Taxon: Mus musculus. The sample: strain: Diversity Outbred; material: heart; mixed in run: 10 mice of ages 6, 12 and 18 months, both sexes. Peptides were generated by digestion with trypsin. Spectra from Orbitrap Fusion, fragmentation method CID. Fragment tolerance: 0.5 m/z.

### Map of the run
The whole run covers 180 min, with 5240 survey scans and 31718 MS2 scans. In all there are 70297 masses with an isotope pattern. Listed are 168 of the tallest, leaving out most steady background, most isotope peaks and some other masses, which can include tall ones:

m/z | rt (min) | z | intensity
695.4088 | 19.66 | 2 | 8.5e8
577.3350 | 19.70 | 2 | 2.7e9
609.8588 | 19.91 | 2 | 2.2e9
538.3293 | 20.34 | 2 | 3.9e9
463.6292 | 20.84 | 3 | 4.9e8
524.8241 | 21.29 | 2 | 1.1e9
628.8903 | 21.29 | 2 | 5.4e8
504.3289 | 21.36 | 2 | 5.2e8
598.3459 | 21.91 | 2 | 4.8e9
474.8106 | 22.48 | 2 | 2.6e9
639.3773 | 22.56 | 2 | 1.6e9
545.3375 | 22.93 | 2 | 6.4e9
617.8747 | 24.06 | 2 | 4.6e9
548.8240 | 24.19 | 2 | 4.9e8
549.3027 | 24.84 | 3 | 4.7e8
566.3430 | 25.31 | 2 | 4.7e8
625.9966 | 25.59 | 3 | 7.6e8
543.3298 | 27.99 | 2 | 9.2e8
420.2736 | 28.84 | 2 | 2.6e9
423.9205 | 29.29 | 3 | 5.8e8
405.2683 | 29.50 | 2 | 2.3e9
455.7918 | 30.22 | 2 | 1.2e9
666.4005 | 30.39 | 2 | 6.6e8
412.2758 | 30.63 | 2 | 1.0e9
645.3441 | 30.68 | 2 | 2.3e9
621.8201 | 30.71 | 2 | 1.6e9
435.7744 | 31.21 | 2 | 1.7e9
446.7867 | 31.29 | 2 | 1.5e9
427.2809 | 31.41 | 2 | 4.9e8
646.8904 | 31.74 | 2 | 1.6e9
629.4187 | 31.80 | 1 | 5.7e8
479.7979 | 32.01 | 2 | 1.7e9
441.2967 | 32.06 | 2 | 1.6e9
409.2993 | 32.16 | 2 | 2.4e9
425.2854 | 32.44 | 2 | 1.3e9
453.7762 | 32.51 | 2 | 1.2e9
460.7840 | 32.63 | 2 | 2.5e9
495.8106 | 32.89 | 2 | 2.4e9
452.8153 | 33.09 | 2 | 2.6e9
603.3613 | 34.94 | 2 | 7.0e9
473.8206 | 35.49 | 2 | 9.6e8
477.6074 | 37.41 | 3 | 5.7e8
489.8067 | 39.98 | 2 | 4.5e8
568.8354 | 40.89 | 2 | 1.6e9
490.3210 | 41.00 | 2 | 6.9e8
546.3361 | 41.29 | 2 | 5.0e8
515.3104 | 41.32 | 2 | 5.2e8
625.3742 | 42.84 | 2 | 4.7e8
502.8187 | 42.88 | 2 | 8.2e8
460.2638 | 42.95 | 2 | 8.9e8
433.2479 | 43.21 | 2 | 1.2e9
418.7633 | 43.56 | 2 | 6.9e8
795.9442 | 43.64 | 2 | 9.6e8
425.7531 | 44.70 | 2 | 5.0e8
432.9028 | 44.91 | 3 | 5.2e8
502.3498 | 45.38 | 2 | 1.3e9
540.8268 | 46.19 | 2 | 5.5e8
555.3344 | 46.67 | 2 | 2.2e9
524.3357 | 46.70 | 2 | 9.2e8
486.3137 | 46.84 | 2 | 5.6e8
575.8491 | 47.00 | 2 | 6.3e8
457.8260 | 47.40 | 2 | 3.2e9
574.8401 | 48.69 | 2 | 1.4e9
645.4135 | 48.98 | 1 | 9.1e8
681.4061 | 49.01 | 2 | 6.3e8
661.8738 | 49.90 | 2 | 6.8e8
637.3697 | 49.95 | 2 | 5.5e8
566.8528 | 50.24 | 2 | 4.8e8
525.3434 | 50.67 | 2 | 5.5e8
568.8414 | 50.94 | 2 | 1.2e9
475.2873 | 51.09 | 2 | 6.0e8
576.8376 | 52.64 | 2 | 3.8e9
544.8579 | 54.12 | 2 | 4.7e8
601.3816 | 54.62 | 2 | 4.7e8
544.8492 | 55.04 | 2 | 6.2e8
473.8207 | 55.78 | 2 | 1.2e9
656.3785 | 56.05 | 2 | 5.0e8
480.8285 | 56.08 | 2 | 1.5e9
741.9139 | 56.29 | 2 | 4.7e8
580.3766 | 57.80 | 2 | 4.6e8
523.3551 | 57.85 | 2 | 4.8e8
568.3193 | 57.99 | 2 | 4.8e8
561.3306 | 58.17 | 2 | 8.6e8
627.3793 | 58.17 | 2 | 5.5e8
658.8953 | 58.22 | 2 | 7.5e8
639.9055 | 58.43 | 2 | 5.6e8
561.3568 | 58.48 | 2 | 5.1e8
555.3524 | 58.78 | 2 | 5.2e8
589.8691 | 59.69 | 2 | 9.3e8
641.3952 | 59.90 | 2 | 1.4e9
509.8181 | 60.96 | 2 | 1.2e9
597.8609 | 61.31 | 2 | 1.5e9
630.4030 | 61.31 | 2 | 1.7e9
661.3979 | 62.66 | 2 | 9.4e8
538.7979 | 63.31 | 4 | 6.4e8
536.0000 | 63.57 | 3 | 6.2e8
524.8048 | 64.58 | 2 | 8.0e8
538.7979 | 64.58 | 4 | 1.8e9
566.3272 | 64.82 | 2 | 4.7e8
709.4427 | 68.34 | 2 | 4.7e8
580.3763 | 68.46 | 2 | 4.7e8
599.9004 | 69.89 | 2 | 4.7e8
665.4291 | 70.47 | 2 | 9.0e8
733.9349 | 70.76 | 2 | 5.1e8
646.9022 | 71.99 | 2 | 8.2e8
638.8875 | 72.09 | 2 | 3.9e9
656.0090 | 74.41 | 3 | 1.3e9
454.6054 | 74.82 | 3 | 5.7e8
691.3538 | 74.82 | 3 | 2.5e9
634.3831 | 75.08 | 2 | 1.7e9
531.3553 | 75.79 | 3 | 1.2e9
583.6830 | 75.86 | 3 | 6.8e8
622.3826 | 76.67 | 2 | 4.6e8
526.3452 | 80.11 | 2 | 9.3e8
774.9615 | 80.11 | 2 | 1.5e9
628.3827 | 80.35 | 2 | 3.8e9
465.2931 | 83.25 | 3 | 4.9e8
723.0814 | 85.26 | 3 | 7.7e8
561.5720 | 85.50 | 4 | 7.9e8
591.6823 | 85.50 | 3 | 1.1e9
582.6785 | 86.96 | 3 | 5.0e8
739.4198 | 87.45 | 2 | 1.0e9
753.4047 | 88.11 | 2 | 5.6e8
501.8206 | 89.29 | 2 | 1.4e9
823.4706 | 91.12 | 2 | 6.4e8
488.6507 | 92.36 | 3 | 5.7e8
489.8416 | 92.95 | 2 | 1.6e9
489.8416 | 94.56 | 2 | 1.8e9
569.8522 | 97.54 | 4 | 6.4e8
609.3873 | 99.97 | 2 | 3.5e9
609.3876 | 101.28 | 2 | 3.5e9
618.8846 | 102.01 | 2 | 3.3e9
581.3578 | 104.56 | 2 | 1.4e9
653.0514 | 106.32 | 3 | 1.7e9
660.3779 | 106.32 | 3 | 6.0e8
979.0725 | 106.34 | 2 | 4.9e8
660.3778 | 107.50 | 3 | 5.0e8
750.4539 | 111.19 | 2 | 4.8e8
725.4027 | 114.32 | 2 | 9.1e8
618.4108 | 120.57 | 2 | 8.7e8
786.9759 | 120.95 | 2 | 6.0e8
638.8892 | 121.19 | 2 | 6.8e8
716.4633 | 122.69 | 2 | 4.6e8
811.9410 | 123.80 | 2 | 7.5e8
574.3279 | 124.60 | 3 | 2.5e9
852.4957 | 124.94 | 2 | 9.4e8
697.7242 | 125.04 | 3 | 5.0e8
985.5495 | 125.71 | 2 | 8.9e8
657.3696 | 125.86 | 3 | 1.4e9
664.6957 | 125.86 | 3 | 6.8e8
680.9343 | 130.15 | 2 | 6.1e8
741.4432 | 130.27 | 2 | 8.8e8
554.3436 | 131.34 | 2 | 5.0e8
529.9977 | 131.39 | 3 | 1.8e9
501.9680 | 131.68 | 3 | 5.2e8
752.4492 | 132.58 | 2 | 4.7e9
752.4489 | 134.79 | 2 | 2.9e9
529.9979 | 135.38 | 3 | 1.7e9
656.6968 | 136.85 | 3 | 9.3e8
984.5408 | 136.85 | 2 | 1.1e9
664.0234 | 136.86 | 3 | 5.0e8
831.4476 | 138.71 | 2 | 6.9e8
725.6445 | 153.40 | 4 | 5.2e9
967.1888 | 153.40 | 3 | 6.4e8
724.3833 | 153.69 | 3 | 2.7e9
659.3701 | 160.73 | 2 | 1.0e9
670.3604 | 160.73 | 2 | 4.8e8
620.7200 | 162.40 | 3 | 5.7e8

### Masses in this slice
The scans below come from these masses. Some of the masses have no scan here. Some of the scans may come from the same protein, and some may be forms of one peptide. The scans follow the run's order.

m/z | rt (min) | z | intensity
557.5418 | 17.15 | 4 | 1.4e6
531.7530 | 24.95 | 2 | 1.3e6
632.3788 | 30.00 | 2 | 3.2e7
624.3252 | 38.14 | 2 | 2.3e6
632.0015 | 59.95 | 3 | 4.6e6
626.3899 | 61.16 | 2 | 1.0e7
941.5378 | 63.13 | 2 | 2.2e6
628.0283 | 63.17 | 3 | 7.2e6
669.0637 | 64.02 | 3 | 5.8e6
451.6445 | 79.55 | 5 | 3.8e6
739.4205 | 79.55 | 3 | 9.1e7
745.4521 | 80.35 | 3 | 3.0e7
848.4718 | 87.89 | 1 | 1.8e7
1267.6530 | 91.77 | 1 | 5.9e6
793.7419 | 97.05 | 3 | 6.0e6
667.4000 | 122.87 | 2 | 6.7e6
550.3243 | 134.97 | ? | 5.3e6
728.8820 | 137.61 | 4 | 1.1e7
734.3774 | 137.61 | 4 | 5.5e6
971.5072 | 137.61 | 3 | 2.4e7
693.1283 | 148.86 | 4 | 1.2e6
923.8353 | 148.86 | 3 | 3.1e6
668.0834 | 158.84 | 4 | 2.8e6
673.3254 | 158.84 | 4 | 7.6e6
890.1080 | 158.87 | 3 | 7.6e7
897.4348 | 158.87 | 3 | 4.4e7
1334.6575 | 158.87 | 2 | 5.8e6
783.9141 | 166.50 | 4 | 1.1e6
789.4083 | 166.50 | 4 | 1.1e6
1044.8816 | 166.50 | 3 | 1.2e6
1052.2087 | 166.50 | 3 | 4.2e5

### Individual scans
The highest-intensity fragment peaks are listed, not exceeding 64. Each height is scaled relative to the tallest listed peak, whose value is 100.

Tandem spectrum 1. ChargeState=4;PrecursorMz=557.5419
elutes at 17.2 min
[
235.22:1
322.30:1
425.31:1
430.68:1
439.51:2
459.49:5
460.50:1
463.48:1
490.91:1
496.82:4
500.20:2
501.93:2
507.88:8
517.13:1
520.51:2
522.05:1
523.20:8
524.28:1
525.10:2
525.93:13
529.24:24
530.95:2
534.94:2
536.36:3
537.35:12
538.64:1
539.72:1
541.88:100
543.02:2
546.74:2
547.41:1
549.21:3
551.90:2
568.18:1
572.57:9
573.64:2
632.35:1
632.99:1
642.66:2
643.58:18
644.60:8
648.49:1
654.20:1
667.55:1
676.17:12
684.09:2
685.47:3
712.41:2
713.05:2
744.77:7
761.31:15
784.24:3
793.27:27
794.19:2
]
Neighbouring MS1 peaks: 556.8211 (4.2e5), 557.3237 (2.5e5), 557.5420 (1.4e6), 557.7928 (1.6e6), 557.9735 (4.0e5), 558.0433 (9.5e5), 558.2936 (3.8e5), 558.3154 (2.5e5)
Hits:
  [TMT6plex]-TQLAPHSEQM[Oxidation]RESLAQR 0.99
Peak identities: b6(2+) at 439.51 | b2 at 459.49 | b2 M+1 at 460.50 | y12(3+) at 496.82 | y13-H2O(3+) at 523.20 | y13(3+) at 529.24 | b3 at 572.57 | b3 M+1 at 573.64 | b4 at 643.58 | b4 M+1 at 644.60 | y11(2+) or b10-H2O(2+) at 676.17 | y12(2+) at 744.77 | y13(2+) at 793.27

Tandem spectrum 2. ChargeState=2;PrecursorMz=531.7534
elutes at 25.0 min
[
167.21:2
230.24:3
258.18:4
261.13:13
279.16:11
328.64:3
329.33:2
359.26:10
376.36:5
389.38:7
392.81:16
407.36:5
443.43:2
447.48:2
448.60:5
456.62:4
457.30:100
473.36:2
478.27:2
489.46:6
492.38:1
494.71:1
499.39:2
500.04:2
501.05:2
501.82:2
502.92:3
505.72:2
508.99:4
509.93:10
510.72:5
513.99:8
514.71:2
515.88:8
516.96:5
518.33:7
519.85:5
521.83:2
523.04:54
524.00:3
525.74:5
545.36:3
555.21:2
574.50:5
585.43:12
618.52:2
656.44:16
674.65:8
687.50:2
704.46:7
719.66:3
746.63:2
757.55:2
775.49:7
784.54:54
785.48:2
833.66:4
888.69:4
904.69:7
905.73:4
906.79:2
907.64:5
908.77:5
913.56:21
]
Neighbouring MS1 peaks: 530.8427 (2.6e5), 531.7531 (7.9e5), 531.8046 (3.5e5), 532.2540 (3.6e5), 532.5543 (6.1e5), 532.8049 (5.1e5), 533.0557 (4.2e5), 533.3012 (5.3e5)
Hits:
  [TMT6plex]-EPEAQEM 0.98
Peak identities: y2-H2O at 261.13 | y2 at 279.16 | b1 at 359.26 | y3 at 407.36 | y4 at 478.27 | precursor-H2O(2+) at 523.04 | b3 at 585.43 | b4 at 656.44 | y6 at 704.46 | b5 at 784.54 | b5 M+1 at 785.48 | b6 at 913.56

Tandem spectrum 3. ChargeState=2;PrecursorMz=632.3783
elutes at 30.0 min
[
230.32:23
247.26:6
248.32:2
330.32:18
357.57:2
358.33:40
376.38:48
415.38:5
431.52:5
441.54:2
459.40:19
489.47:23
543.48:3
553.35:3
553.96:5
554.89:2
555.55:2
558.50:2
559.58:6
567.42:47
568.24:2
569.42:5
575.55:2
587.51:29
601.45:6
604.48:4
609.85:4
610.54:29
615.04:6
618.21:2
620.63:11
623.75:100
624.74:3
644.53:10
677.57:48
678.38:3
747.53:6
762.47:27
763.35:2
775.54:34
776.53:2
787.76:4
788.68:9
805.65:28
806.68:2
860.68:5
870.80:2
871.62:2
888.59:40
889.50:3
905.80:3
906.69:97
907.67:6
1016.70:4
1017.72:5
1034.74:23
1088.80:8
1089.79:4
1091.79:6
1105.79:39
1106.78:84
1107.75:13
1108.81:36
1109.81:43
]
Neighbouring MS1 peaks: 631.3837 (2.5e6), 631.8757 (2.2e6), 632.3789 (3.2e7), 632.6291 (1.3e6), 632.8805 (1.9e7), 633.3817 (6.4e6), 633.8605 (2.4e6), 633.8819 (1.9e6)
Hits:
  [TMT6plex]-QTQGMIK[TMT6plex] 0.99
Peak identities: a1 at 330.32 | b1 at 358.33 | y1 at 376.38 | a2 at 431.52 | b2 at 459.40 | y2 at 489.47 | a3 at 559.58 | b3-H2O at 569.42 | b3 at 587.51 | y3 at 620.63 | precursor-H2O(2+) at 623.75 | b4 at 644.53 | y4 at 677.57 | y4 M+1 at 678.38 | a5 at 747.53 | b5 at 775.54 | b5 M+1 at 776.53 | y5-NH3 at 788.68 | y5 at 805.65 | y5 M+1 at 806.68 | a6 at 860.68 | b6 at 888.59 | b6 M+1 at 889.50 | y6 at 906.69 | y6 M+1 at 907.67

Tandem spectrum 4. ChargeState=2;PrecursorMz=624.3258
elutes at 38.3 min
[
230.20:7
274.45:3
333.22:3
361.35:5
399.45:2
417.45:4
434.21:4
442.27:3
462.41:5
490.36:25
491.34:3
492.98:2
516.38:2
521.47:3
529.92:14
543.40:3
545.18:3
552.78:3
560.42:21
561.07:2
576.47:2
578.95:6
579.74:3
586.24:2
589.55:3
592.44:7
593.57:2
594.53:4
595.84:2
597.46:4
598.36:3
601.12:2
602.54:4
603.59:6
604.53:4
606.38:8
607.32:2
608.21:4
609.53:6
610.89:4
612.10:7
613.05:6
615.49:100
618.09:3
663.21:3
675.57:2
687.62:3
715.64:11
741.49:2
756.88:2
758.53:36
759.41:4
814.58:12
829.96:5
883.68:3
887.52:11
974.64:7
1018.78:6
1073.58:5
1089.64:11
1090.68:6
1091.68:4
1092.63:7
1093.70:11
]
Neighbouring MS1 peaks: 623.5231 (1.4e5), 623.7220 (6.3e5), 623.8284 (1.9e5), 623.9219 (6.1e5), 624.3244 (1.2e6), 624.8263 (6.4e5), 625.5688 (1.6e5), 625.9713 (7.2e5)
Hits:
  [TMT6plex]-MEPQVC[Carbamidomethyl]VR 0.95
Peak identities: y2 at 274.45 | b1 at 361.35 | a2 at 462.41 | b2 at 490.36 | b2 M+1 at 491.34 | y4-NH3 at 516.38 | precursor-H2O(2+) at 615.49 | b4 at 715.64 | y6-NH3 at 741.49 | y6 at 758.53 | y6 M+1 at 759.41 | b5 at 814.58 | y7 at 887.52 | b6 at 974.64 | b7 at 1073.58

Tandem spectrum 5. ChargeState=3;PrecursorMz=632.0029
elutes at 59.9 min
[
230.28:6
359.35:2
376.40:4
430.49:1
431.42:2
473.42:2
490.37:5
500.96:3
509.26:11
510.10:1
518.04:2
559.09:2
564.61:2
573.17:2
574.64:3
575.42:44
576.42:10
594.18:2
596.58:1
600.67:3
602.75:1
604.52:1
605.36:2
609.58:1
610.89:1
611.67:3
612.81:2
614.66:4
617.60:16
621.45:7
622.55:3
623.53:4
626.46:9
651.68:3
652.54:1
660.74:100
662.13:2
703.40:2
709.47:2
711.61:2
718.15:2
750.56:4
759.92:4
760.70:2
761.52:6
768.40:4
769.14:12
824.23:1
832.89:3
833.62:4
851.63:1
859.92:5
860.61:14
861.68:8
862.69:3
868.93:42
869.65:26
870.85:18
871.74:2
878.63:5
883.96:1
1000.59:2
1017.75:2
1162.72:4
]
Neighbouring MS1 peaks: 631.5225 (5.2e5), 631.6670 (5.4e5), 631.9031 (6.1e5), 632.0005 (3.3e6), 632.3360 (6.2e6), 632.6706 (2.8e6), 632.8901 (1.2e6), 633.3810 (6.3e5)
Hits:
  [TMT6plex]-ETDWVRQEMNK[TMT6plex] 0.99
Peak identities: y1 at 376.40 | y2 at 490.37 | b6(2+) or y6-H2O(2+) at 509.26 | y6(2+) at 518.04 | b3 at 575.42 | b3 M+1 at 576.42 | y3 at 621.45 | y3 M+1 at 622.55 | precursor-H2O(3+) at 626.46 | y8(2+) at 660.74 | y9(2+) at 718.15 | y4 at 750.56 | b4 at 761.52 | b5 at 860.61 | b5 M+1 at 861.68 | y5 at 878.63

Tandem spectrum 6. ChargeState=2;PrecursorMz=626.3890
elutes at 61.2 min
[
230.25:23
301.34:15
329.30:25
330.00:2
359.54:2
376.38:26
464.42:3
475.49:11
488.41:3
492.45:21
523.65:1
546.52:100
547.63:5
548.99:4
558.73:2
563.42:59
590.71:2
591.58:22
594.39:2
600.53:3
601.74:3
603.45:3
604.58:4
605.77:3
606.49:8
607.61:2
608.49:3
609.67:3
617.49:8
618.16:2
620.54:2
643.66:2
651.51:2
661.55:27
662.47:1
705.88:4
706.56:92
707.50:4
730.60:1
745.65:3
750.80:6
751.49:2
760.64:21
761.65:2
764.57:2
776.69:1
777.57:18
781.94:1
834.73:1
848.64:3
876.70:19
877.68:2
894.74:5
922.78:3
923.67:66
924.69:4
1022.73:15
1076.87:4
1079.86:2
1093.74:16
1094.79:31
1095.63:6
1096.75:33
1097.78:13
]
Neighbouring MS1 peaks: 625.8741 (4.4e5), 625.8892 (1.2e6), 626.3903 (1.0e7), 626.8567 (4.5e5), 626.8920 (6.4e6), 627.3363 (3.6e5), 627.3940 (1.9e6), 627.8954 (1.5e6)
Hits:
  [TMT6plex]-VYVDAVK[TMT6plex] 0.99
Peak identities: a1 at 301.34 | b1 at 329.30 | y1 at 376.38 | a2 at 464.42 | y2 at 475.49 | b2 at 492.45 | y3 at 546.52 | y3 M+1 at 547.63 | a3 at 563.42 | b3 at 591.58 | precursor-H2O(2+) at 617.49 | y4 at 661.55 | y4 M+1 at 662.47 | b4 at 706.56 | b4 M+1 at 707.50 | y5 at 760.64 | y5 M+1 at 761.65 | b5 at 777.57 | a6 at 848.64 | b6 at 876.70 | b6 M+1 at 877.68 | y6 at 923.67 | y6 M+1 at 924.69

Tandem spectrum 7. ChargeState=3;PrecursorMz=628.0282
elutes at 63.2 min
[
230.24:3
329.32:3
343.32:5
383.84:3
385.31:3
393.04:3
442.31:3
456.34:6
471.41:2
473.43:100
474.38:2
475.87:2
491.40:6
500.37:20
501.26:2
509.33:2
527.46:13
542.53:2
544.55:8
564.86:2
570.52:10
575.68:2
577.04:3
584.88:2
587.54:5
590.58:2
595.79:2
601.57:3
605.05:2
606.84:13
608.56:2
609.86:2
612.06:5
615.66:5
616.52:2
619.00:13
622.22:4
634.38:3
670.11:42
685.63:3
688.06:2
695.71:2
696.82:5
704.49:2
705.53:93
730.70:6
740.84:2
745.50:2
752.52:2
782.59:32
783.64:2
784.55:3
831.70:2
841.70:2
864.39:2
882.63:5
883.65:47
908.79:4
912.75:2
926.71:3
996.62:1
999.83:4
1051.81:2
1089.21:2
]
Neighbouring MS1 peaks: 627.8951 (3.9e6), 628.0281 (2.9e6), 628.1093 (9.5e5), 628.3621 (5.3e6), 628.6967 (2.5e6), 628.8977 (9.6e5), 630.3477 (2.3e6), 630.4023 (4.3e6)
Hits:
  [TMT6plex]-IPEGSAVPATDAAPK[TMT6plex] 0.99
Peak identities: b1 at 343.32 | y2 at 473.43 | y2 M+1 at 474.38 | y8(2+) at 500.37 | y3-NH3 at 527.46 | y3 at 544.55 | y4 at 615.66 | y4 M+1 at 616.52 | b12(2+) at 670.11 | b13(2+) at 705.53 | y5 at 730.70 | b6 at 784.55 | b7 at 883.65 | y8 at 999.83 | b9 at 1051.81

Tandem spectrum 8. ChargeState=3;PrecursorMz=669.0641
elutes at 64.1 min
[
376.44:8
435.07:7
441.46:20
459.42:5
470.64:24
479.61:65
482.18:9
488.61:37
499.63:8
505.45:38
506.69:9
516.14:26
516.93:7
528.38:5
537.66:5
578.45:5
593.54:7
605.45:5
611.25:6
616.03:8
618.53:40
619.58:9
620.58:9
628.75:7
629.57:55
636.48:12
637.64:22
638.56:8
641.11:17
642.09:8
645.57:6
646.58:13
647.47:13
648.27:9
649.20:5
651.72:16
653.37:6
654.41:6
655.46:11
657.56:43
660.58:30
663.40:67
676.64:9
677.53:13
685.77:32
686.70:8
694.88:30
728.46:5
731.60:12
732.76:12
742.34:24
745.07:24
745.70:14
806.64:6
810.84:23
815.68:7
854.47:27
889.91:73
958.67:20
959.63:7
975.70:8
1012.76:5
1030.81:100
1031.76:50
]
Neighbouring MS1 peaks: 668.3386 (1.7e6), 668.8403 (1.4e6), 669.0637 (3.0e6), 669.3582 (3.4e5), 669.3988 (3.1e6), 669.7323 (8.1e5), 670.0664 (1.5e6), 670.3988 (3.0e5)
Hits:
  QVASMTK[TMT6plex]PTTIIEK[TMT6plex] 0.99
Peak identities: y1 at 376.44 | b7-H2O(2+) at 479.61 | b7(2+) at 488.61 | y2 at 505.45 | y7(2+) at 516.14 | y3 at 618.53 | y3 M+1 at 619.58 | precursor-H2O(3+) at 663.40 | y8(2+) or b11(2+) at 694.88 | y4 at 731.60 | y9(2+) at 745.07 | y10(2+) at 810.84 | y11(2+) at 854.47 | y12(2+) at 889.91 | b7 at 975.70 | y7-H2O at 1012.76 | y7 at 1030.81 | y7 M+1 at 1031.76

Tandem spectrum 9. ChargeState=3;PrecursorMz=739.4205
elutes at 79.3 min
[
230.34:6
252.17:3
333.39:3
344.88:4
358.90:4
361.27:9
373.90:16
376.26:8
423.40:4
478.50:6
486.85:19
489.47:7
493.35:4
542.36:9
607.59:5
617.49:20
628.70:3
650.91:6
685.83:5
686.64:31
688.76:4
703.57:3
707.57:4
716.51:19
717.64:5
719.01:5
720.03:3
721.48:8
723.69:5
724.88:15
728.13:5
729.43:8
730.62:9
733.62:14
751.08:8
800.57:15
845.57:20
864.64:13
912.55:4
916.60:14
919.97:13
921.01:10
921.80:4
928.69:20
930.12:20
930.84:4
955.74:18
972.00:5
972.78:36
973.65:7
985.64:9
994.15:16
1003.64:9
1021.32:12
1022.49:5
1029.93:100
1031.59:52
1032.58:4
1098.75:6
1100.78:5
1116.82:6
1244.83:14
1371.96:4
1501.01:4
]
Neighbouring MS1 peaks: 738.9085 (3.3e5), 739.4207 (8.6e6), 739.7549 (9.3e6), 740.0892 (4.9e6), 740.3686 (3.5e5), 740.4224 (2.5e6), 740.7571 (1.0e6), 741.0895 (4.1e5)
Hits:
  [TMT6plex]-MQQVEASLQPETLRK[TMT6plex] 0.99
Peak identities: a1 at 333.39 | b1 at 361.27 | y4(2+) at 373.90 | y1 at 376.26 | y6(2+) at 486.85 | b2 at 489.47 | b7-H2O(2+) at 493.35 | y8(2+) at 607.59 | b3 at 617.49 | y9(2+) at 650.91 | y10(2+) at 686.64 | b4 at 716.51 | b4 M+1 at 717.64 | precursor-H2O(3+) at 733.62 | y11(2+) at 751.08 | y12(2+) at 800.57 | b5 at 845.57 | y13(2+) at 864.64 | b6 at 916.60 | y14(2+) at 928.69 | y6-NH3 at 955.74 | y6 at 972.78 | y6 M+1 at 973.65 | b7-H2O at 985.64 | b7 at 1003.64 | b8-H2O at 1098.75 | y7 at 1100.78 | b8 at 1116.82 | b9 at 1244.83 | y10 at 1371.96 | y11 at 1501.01

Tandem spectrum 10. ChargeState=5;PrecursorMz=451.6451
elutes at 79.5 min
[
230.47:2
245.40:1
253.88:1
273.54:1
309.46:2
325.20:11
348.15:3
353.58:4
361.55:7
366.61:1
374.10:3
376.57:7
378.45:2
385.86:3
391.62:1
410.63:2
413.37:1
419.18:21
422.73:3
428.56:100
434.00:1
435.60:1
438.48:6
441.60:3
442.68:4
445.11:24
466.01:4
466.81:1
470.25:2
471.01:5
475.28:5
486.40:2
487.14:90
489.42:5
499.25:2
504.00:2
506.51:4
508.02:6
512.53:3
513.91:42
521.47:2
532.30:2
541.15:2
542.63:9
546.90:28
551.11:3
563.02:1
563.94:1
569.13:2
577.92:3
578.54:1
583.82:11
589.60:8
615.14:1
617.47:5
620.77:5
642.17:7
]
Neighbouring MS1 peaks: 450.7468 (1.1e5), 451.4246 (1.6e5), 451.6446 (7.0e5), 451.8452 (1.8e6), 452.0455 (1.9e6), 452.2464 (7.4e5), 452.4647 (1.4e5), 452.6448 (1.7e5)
Against scan 9, this peptide measures about 37.95 Da heavier. The peaks in common include scan 9's b2, b3, y1 and y6(2+).
Hits:
  [TMT6plex]-MQQVEASLQPETLRK[TMT6plex] plus a calcium ion in place of two protons (+37.947 Da), site not determined 0.90
Peak identities: y1 at 376.57 | y6(2+) at 487.14 | b2 at 489.42 | y11(3+) at 513.91 | y12(3+) at 546.90 | y7(2+) at 551.11 | a3 or y13(3+) at 589.60 | b3 at 617.47

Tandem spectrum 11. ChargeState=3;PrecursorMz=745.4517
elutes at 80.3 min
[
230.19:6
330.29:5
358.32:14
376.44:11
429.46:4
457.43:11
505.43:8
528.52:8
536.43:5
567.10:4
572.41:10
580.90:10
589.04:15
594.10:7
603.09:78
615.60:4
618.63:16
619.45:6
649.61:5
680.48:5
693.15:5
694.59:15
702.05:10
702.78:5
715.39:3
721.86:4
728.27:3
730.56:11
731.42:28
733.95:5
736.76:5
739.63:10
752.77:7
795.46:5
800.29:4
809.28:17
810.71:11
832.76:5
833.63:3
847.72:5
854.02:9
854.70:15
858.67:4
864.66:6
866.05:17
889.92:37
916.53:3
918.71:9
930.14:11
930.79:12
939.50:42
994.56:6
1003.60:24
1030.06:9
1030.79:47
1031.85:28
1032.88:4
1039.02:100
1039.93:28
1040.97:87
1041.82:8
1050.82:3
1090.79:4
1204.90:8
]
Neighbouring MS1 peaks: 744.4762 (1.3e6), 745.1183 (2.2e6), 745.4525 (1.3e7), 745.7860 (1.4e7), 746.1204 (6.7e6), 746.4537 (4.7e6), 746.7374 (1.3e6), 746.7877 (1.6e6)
Compared with scan 8, this peptide measures about 229.16 Da heavier. Recurring here: that scan's y1, y2, y3, y7, y10(2+), y11(2+) and y12(2+). Shifted by that mass, divided by the ion's charge: scan 8's b7 to 1204.90, b7(2+) to 603.09.
Hits:
  [TMT6plex]-QVASMTK[TMT6plex]PTTIIEK[TMT6plex] 0.99
Peak identities: a1 at 330.29 | b1 at 358.32 | y1 at 376.44 | a2 at 429.46 | b2 at 457.43 | y2 at 505.43 | b3 at 528.52 | b7(2+) at 603.09 | b4 at 615.60 | y3 at 618.63 | y3 M+1 at 619.45 | b9-H2O(2+) at 693.15 | y8(2+) at 694.59 | b9(2+) at 702.05 | precursor-H2O(3+) at 739.63 | b10(2+) at 752.77 | b11(2+) at 809.28 | y10(2+) at 810.71 | y5 at 832.76 | y5 M+1 at 833.63 | b6 at 847.72 | y11(2+) at 854.02 | y12(2+) at 889.92 | b13(2+) or y13-H2O(2+) at 930.14 | y13(2+) at 939.50 | y7 at 1030.79 | y7 M+1 at 1031.85 | b7 at 1204.90

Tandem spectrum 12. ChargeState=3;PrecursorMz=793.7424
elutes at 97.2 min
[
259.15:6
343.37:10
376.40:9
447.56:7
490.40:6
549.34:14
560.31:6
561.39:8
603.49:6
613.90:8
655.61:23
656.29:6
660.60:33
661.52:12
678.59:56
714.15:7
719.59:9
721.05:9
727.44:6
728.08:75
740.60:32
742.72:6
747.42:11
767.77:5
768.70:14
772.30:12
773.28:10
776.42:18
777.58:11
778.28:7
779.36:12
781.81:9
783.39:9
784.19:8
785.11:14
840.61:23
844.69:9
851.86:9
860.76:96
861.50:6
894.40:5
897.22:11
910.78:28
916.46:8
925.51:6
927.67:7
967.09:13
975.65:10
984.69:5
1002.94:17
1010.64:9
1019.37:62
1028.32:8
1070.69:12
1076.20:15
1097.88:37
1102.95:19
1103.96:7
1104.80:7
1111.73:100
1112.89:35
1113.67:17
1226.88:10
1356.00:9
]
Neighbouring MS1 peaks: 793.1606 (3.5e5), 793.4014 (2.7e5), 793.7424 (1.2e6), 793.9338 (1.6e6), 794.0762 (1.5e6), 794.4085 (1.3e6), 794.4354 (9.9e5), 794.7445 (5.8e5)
Hits:
  [TMT6plex]-LSTEPSPEFSNYSEIAK[TMT6plex] + a sodium ion in place of a proton (+21.982 Da) (site open) 0.90
Peak identities: b1 at 343.37 | y1 at 376.40 | y2 at 447.56 | y3 at 560.31 | y9(2+) at 655.61 | b4 at 660.60 | b4 M+1 at 661.52 | y11(2+) at 768.70 | b6 at 844.69 | y13(2+) at 860.76 | b14(2+) at 910.78 | y15(2+) at 975.65 | b16(2+) at 1002.94 | y16(2+) at 1019.37 | b8 at 1070.69

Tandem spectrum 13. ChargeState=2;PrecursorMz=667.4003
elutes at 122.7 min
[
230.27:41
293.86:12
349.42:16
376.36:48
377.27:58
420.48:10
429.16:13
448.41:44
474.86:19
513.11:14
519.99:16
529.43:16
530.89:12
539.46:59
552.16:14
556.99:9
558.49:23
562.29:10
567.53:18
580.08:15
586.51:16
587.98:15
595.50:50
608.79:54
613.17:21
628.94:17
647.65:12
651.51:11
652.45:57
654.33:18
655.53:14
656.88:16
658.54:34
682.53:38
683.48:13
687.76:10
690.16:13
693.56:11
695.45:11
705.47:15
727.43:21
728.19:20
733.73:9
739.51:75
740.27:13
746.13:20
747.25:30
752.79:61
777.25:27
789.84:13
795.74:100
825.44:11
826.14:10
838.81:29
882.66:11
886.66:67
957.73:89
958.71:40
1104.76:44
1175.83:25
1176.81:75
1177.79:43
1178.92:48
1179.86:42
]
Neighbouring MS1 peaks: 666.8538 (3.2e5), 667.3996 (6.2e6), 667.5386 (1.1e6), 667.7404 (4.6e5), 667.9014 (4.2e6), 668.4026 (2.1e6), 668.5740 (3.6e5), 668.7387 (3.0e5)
Hits:
  [TMT6plex]-FAFSLYK[TMT6plex] 0.99
Peak identities: a1 at 349.42 | y1 at 376.36 | b1 at 377.27 | a2 at 420.48 | b2 at 448.41 | y2 at 539.46 | a3 at 567.53 | b3 at 595.50 | y3 at 652.45 | precursor-H2O(2+) at 658.54 | b4 at 682.53 | b4 M+1 at 683.48 | y4 at 739.51 | y5 at 886.66 | y6 at 957.73

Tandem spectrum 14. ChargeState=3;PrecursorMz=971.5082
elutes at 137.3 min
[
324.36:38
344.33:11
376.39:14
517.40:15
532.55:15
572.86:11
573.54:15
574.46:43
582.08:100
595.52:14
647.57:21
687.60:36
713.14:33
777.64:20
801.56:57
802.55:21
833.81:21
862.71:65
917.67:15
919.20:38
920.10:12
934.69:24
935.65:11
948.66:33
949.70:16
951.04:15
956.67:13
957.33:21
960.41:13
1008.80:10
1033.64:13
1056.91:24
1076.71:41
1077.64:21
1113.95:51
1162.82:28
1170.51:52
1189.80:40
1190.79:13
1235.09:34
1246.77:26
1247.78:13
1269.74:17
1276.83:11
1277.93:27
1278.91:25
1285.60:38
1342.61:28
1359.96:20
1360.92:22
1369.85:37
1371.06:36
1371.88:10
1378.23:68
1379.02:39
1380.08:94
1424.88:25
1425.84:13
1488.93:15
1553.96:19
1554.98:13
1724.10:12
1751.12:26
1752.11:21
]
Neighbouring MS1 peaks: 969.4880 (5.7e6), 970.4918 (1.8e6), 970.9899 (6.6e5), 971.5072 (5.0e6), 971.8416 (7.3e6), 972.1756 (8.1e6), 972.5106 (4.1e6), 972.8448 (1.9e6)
Hits:
  [TMT6plex]-NTEINFQLGIEFDEVTADDRK[TMT6plex] 0.99
Peak identities: y3(2+) at 324.36 | b1 at 344.33 | y1 at 376.39 | y7(2+) at 517.40 | y2 at 532.55 | b3 at 574.46 | y8(2+) at 582.08 | b8(2+) at 595.52 | y3 at 647.57 | b4 at 687.60 | y10(2+) at 713.14 | y11(2+) at 777.64 | b5 at 801.56 | b5 M+1 at 802.55 | y13(2+) at 862.71 | y6-NH3 at 917.67 | y14(2+) at 919.20 | y6 at 934.69 | y6 M+1 at 935.65 | b6 at 948.66 | b6 M+1 at 949.70 | y7 at 1033.64 | y16(2+) at 1056.91 | b7 at 1076.71 | b7 M+1 at 1077.64 | y17(2+) at 1113.95 | y8 at 1162.82 | y18(2+) at 1170.51 | b8 at 1189.80 | b8 M+1 at 1190.79 | y19(2+) at 1235.09 | b9 at 1246.77 | b9 M+1 at 1247.78 | y9 at 1277.93 | y9 M+1 at 1278.91 | y20(2+) at 1285.60 | b10 at 1359.96 | y10 at 1424.88 | y10 M+1 at 1425.84 | b11 at 1488.93 | y11 at 1553.96 | y11 M+1 at 1554.98 | y13 at 1724.10 | b13 at 1751.12 | b13 M+1 at 1752.11

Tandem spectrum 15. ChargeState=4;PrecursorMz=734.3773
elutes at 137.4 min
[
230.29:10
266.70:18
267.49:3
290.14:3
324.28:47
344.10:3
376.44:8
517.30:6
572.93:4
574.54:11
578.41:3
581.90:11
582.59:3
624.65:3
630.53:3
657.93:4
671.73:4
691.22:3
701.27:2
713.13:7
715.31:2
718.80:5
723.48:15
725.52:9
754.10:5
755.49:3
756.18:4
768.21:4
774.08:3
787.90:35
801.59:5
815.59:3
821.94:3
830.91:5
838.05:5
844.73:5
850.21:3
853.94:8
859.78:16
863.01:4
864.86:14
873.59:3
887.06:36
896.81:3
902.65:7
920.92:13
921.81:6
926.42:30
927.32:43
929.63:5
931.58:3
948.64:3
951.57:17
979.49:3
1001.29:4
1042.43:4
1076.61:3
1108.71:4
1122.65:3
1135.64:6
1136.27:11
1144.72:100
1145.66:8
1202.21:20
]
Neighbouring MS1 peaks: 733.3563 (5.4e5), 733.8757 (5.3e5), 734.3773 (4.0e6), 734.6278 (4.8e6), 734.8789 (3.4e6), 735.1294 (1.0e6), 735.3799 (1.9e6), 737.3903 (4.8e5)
Compared with scan 14, the neutral mass is about 21.98 Da heavier. The peaks in common include scan 14's b3, b5, b6, b7, y1, y3(2+) and y8(2+). Shifted by that mass, divided by the ion's charge: scan 14's y13(2+) to 873.59.
Hits:
  [TMT6plex]-NTEINFQLGIEFDEVTADDRK[TMT6plex] and a sodium ion in place of a proton (+21.982 Da), position not fixed by the fragments 0.90
Peak identities: y2(2+) at 266.70 | y3(2+) at 324.28 | y1 at 376.44 | b3 at 574.54 | y8(2+) at 581.90 | y18(3+) at 787.90 | b5 at 801.59 | y13(2+) at 873.59 | b13(2+) at 887.06 | y14-H2O(2+) at 920.92 | b6 at 948.64 | b14(2+) at 951.57 | b7 at 1076.61 | b18(2+) at 1144.72 | b19(2+) at 1202.21

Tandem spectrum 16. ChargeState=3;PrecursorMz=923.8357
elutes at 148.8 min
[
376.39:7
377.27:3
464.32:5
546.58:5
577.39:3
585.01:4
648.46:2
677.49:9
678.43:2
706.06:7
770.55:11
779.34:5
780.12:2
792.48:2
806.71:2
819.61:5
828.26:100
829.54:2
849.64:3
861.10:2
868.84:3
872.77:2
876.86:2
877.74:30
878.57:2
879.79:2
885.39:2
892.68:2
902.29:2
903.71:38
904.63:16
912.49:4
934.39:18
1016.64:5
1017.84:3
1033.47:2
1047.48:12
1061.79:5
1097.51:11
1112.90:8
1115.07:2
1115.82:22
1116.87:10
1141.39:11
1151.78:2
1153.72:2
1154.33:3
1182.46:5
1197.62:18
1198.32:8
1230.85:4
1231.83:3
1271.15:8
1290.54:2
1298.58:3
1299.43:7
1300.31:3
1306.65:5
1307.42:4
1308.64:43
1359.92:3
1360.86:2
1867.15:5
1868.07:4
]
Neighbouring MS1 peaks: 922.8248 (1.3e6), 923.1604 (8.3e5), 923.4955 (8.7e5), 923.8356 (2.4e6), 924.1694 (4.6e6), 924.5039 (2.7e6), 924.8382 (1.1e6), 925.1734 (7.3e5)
Hits:
  [TMT6plex]-FSIASNYRLEEDVLPEMGIK[TMT6plex] 0.99
Peak identities: y1 at 376.39 | b2 at 464.32 | y3 at 546.58 | b3 at 577.39 | b8(2+) at 585.01 | b4 at 648.46 | y4 at 677.49 | y4 M+1 at 678.43 | b10(2+) at 706.06 | b11(2+) at 770.55 | y5 at 806.71 | b12(2+) at 828.26 | b6 at 849.64 | b13(2+) at 877.74 | y13(2+) at 879.79 | y6 at 903.71 | y6 M+1 at 904.63 | b14(2+) at 934.39 | y7 at 1016.64 | y7 M+1 at 1017.84 | b16(2+) at 1047.48 | y16(2+) at 1061.79 | y17(2+) at 1097.51 | b17(2+) at 1112.90 | y8 at 1115.82 | y8 M+1 at 1116.87 | b18(2+) at 1141.39 | y18(2+) at 1153.72 | y19(2+) or b19(2+) at 1197.62 | y9 at 1230.85 | y9 M+1 at 1231.83 | y10 at 1359.92 | y10 M+1 at 1360.86 | b14 at 1867.15 | b14 M+1 at 1868.07

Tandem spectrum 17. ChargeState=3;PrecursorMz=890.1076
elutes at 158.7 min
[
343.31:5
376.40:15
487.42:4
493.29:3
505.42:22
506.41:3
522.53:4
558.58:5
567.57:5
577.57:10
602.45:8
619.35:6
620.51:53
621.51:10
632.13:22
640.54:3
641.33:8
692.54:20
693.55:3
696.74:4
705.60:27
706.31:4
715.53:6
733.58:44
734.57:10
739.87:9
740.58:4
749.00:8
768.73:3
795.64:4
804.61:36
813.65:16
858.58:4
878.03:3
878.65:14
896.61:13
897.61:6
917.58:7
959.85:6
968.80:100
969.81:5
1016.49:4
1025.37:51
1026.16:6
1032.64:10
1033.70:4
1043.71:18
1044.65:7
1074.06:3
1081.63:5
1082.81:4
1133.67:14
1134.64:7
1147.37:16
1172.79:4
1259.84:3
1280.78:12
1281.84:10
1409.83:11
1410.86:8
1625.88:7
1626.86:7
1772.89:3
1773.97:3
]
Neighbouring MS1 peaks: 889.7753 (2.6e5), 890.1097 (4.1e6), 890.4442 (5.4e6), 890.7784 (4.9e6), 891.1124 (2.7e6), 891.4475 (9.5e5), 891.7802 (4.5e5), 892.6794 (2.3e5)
Hits:
  [TMT6plex]-ISFDPQDTFESEFYLDEK[TMT6plex] 0.99
Peak identities: b1 at 343.31 | y1 at 376.40 | y2-H2O at 487.42 | y2 at 505.42 | y2 M+1 at 506.41 | y6(2+) at 522.53 | b3 at 577.57 | y3-H2O at 602.45 | y3 at 620.51 | y3 M+1 at 621.51 | b9-H2O(2+) at 632.13 | b4 at 692.54 | b4 M+1 at 693.55 | b10(2+) at 705.60 | y4-H2O at 715.53 | y4 at 733.58 | y4 M+1 at 734.57 | b11-H2O(2+) at 739.87 | b11(2+) at 749.00 | y10(2+) at 768.73 | b12-H2O(2+) at 804.61 | b12(2+) at 813.65 | b13-H2O(2+) at 878.03 | y5-H2O at 878.65 | y5 at 896.61 | y5 M+1 at 897.61 | b6 at 917.58 | b14(2+) at 968.80 | b15(2+) at 1025.37 | b7 at 1032.64 | b7 M+1 at 1033.70 | y6 at 1043.71 | y6 M+1 at 1044.65 | b8 at 1133.67 | b8 M+1 at 1134.64 | b17(2+) at 1147.37 | y7 at 1172.79 | y8 at 1259.84 | b9 at 1280.78 | b9 M+1 at 1281.84 | b10 at 1409.83 | b10 M+1 at 1410.86 | b12 at 1625.88 | b12 M+1 at 1626.86 | b13 at 1772.89 | b13 M+1 at 1773.97

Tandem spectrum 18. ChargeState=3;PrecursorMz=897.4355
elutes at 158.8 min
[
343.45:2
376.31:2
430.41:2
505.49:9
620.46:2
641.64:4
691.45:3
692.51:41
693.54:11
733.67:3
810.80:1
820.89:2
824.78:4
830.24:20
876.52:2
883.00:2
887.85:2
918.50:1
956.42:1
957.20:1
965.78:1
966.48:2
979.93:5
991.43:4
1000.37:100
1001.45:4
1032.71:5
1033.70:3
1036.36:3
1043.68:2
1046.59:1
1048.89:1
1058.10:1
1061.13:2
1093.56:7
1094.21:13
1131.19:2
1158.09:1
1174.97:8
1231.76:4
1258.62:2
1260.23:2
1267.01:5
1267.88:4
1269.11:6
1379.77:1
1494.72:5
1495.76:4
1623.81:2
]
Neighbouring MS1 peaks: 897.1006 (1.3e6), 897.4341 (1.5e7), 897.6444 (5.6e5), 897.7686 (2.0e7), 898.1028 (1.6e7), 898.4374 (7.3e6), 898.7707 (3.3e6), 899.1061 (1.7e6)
Relative to scan 17, this peptide measures about 21.98 Da heavier. Shared peaks include that scan's b1, b4, b7, y2, y3, y4 and y6. Moved by the same mass, divided by the ion's charge: that scan's b12(2+) to 824.78, b15(2+) to 1036.36.
Hits:
  [TMT6plex]-ISFDPQDTFESEFYLDEK[TMT6plex] + a sodium ion in place of a proton (+21.982 Da) (site open) 0.90
Peak identities: b1 at 343.45 | b2 at 430.41 | y2 at 505.49 | y3 at 620.46 | b4 at 692.51 | b4 M+1 at 693.54 | y4 at 733.67 | b12(2+) at 824.78 | y11(2+) at 830.24 | y14(2+) at 1000.37 | b7 at 1032.71 | b7 M+1 at 1033.70 | b15(2+) at 1036.36 | y6 at 1043.68 | b16(2+) at 1093.56 | y17(2+) at 1174.97

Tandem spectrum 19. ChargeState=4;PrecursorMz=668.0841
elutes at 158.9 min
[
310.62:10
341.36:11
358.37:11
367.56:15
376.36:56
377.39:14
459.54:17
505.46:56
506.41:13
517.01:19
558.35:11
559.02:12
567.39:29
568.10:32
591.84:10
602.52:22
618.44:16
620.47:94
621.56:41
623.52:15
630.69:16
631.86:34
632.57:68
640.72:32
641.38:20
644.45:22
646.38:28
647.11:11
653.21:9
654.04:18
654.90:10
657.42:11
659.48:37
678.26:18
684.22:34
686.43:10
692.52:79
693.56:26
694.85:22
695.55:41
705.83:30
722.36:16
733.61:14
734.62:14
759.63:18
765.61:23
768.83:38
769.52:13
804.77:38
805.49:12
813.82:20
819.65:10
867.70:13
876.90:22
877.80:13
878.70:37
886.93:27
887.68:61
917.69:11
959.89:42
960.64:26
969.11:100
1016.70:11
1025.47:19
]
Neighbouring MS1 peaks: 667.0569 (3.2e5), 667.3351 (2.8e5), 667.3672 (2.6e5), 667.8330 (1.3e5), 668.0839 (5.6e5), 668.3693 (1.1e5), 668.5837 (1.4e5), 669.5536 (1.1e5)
Hits:
  [TMT6plex]-ISFDPQDTFESEFYLDEK[TMT6plex] picked at isotope +1 0.98
Peak identities: y4(2+) at 367.56 | y1 at 376.36 | y1 M+1 at 377.39 | y2 at 505.46 | y2 M+1 at 506.41 | y3 at 620.47 | y3 M+1 at 621.56 | b9(2+) at 640.72 | b4 at 692.52 | b4 M+1 at 693.56 | y9(2+) at 694.85 | y4 at 733.61 | y10(2+) at 768.83 | b12-H2O(2+) at 804.77 | b12(2+) at 813.82 | y12(2+) at 876.90 | b13(2+) at 886.93 | b6 at 917.69

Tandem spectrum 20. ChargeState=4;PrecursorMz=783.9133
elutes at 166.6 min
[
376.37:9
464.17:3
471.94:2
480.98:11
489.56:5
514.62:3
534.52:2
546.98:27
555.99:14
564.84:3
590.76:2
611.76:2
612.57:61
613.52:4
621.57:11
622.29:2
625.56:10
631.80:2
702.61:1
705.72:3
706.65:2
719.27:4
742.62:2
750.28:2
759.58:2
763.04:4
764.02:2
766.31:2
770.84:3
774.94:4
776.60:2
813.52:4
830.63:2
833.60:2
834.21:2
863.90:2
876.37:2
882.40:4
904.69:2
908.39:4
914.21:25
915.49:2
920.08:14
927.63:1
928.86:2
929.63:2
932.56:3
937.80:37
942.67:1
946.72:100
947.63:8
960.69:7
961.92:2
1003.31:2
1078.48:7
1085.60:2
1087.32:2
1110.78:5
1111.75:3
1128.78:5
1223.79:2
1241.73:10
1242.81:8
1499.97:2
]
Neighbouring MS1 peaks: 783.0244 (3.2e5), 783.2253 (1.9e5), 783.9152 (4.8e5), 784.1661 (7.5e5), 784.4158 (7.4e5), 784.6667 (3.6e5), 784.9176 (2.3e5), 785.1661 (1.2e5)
Hits:
  [TMT6plex]-YSFWLTTIPEQNFQSTPSADTLK[TMT6plex] 0.99
Peak identities: y1 at 376.37 | y7(2+) at 480.98 | y2 at 489.56 | b8-H2O(2+) at 612.57 | b8(2+) at 621.57 | y4 at 705.72 | y4 M+1 at 706.65 | y5-NH3 at 759.58 | b4 at 813.52 | b13-H2O(2+) at 920.08 | y15-H2O(2+) at 937.80 | y15(2+) at 946.72 | y7 at 960.69 | y16(2+) at 1003.31 | b7-H2O at 1110.78 | b7-H2O M+1 at 1111.75 | b7 at 1128.78 | b8-H2O at 1223.79 | b8 at 1241.73 | b8 M+1 at 1242.81

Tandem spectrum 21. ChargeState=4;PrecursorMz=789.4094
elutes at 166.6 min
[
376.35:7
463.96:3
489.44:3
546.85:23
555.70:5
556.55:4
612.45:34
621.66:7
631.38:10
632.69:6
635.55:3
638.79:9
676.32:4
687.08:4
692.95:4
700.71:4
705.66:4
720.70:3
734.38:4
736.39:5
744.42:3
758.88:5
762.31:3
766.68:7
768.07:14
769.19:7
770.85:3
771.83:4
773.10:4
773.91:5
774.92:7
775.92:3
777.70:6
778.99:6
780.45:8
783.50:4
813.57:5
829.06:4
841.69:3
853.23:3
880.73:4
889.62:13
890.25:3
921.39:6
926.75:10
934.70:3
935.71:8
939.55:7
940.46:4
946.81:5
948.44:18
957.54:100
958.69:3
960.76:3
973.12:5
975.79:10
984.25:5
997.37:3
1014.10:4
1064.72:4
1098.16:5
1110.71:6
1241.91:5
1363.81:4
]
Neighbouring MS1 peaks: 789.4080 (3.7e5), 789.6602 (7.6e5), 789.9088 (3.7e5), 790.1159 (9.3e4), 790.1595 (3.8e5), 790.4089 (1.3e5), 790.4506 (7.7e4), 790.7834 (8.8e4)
Against scan 20, this peptide measures about 21.98 Da heavier. Shared peaks include that scan's b4, b8, y1, y2, y4 and y7. Moved by the same mass, divided by the ion's charge: that scan's y15(2+) to 957.54, y16(2+) to 1014.10.
Hits:
  [TMT6plex]-YSFWLTTIPEQNFQSTPSADTLK[TMT6plex] and a sodium ion in place of a proton (+21.982 Da), position not fixed by the fragments 0.90
Peak identities: y1 at 376.35 | y2 at 489.44 | b8-H2O(2+) at 612.45 | y10(2+) at 638.79 | y4 at 705.66 | b4 at 813.57 | b5 at 926.75 | y15(2+) at 957.54 | y7 at 960.76 | y16(2+) at 1014.10 | y17(2+) at 1064.72 | b16(2+) at 1098.16 | b7-H2O at 1110.71 | b8 at 1241.91

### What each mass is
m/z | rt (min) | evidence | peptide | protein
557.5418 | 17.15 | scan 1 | [TMT6plex]-TQLAPHSEQM[Oxidation]RESLAQR | Apoa1
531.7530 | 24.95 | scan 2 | [TMT6plex]-EPEAQEM | Septin9
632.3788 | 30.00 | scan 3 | [TMT6plex]-QTQGMIK[TMT6plex] | Serpina3k (or a close relative)
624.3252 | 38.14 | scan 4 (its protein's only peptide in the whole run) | [TMT6plex]-MEPQVC[Carbamidomethyl]VR | Vma22 (rests on one peptide)
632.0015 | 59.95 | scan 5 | [TMT6plex]-ETDWVRQEMNK[TMT6plex] | Apoa1
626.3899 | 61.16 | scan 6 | [TMT6plex]-VYVDAVK[TMT6plex] | Apoa1
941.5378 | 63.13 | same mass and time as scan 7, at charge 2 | [TMT6plex]-IPEGSAVPATDAAPK[TMT6plex] | Septin9
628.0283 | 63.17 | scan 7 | [TMT6plex]-IPEGSAVPATDAAPK[TMT6plex] | Septin9
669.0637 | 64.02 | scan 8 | QVASMTK[TMT6plex]PTTIIEK[TMT6plex] | Fabp3
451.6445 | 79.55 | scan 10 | [TMT6plex]-MQQVEASLQPETLRK[TMT6plex] plus a calcium ion in place of two protons (+37.947 Da), site not determined | Serpina3k (or a close relative)
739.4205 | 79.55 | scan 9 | [TMT6plex]-MQQVEASLQPETLRK[TMT6plex] | Serpina3k (or a close relative)
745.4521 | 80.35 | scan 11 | [TMT6plex]-QVASMTK[TMT6plex]PTTIIEK[TMT6plex] | Fabp3
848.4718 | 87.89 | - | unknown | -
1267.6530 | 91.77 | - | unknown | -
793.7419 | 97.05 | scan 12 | [TMT6plex]-LSTEPSPEFSNYSEIAK[TMT6plex] plus a sodium ion in place of a proton (+21.982 Da), site not determined | Rtn4
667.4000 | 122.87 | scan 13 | [TMT6plex]-FAFSLYK[TMT6plex] | Serpina3k (or a close relative)
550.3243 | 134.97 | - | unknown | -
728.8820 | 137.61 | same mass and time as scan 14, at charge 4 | [TMT6plex]-NTEINFQLGIEFDEVTADDRK[TMT6plex] | Fabp3
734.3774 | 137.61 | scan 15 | [TMT6plex]-NTEINFQLGIEFDEVTADDRK[TMT6plex] plus a sodium ion in place of a proton (+21.982 Da), site not determined | Fabp3
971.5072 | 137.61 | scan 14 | [TMT6plex]-NTEINFQLGIEFDEVTADDRK[TMT6plex] | Fabp3
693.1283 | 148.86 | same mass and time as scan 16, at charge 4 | [TMT6plex]-FSIASNYRLEEDVLPEMGIK[TMT6plex] | Serpina3k
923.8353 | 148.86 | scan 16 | [TMT6plex]-FSIASNYRLEEDVLPEMGIK[TMT6plex] | Serpina3k
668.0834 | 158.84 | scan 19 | [TMT6plex]-ISFDPQDTFESEFYLDEK[TMT6plex] picked at isotope +1 | Serpina3k (or a close relative)
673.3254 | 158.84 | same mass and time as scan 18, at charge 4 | [TMT6plex]-ISFDPQDTFESEFYLDEK[TMT6plex] + a sodium ion in place of a proton (+21.982 Da) (site open) | Serpina3k (or a close relative)
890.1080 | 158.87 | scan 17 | [TMT6plex]-ISFDPQDTFESEFYLDEK[TMT6plex] | Serpina3k (or a close relative)
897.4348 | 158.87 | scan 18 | [TMT6plex]-ISFDPQDTFESEFYLDEK[TMT6plex] + a sodium ion in place of a proton (+21.982 Da) (site open) | Serpina3k (or a close relative)
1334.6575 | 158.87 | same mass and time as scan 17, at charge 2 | [TMT6plex]-ISFDPQDTFESEFYLDEK[TMT6plex] | Serpina3k (or a close relative)
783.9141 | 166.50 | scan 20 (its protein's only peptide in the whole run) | [TMT6plex]-YSFWLTTIPEQNFQSTPSADTLK[TMT6plex] | Col4a2 (rests on one peptide)
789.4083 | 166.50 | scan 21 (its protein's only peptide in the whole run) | [TMT6plex]-YSFWLTTIPEQNFQSTPSADTLK[TMT6plex] with a sodium ion in place of a proton (+21.982 Da); the site is not settled | Col4a2 (rests on one peptide)
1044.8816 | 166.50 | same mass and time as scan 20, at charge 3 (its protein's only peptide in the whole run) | [TMT6plex]-YSFWLTTIPEQNFQSTPSADTLK[TMT6plex] | Col4a2 (rests on one peptide)
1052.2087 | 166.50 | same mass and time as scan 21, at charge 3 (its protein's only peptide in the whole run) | [TMT6plex]-YSFWLTTIPEQNFQSTPSADTLK[TMT6plex] plus a sodium ion in place of a proton (+21.982 Da), site not determined | Col4a2 (rests on one peptide)

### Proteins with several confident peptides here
- Scans 1, 5 and 6: 3 peptides of Apolipoprotein A-I (Apoa1, Q00623). These scans cover residues 40-46, 101-111 and 184-200 of its 264 residues.
- Scans 2 and 7: 2 peptides of Septin-9 (Septin9, Q80UG5). These scans cover residues 173-187 and 577-583 of its 583 residues.
- Scans 3, 9, 10, 13, 16, 17, 18 and 19: 5 peptides of Serine protease inhibitor A3K (Serpina3k, P07759). These scans cover residues 55-61, 186-192, 218-235, 283-297 and 315-334 of its 418 residues. 4 of the peptides could also come from a close relative.
- Scans 8, 11, 14 and 15: 2 peptides of Fatty acid-binding protein, heart (Fabp3, P11404). These scans cover residues 32-45 and 60-80 of its 133 residues.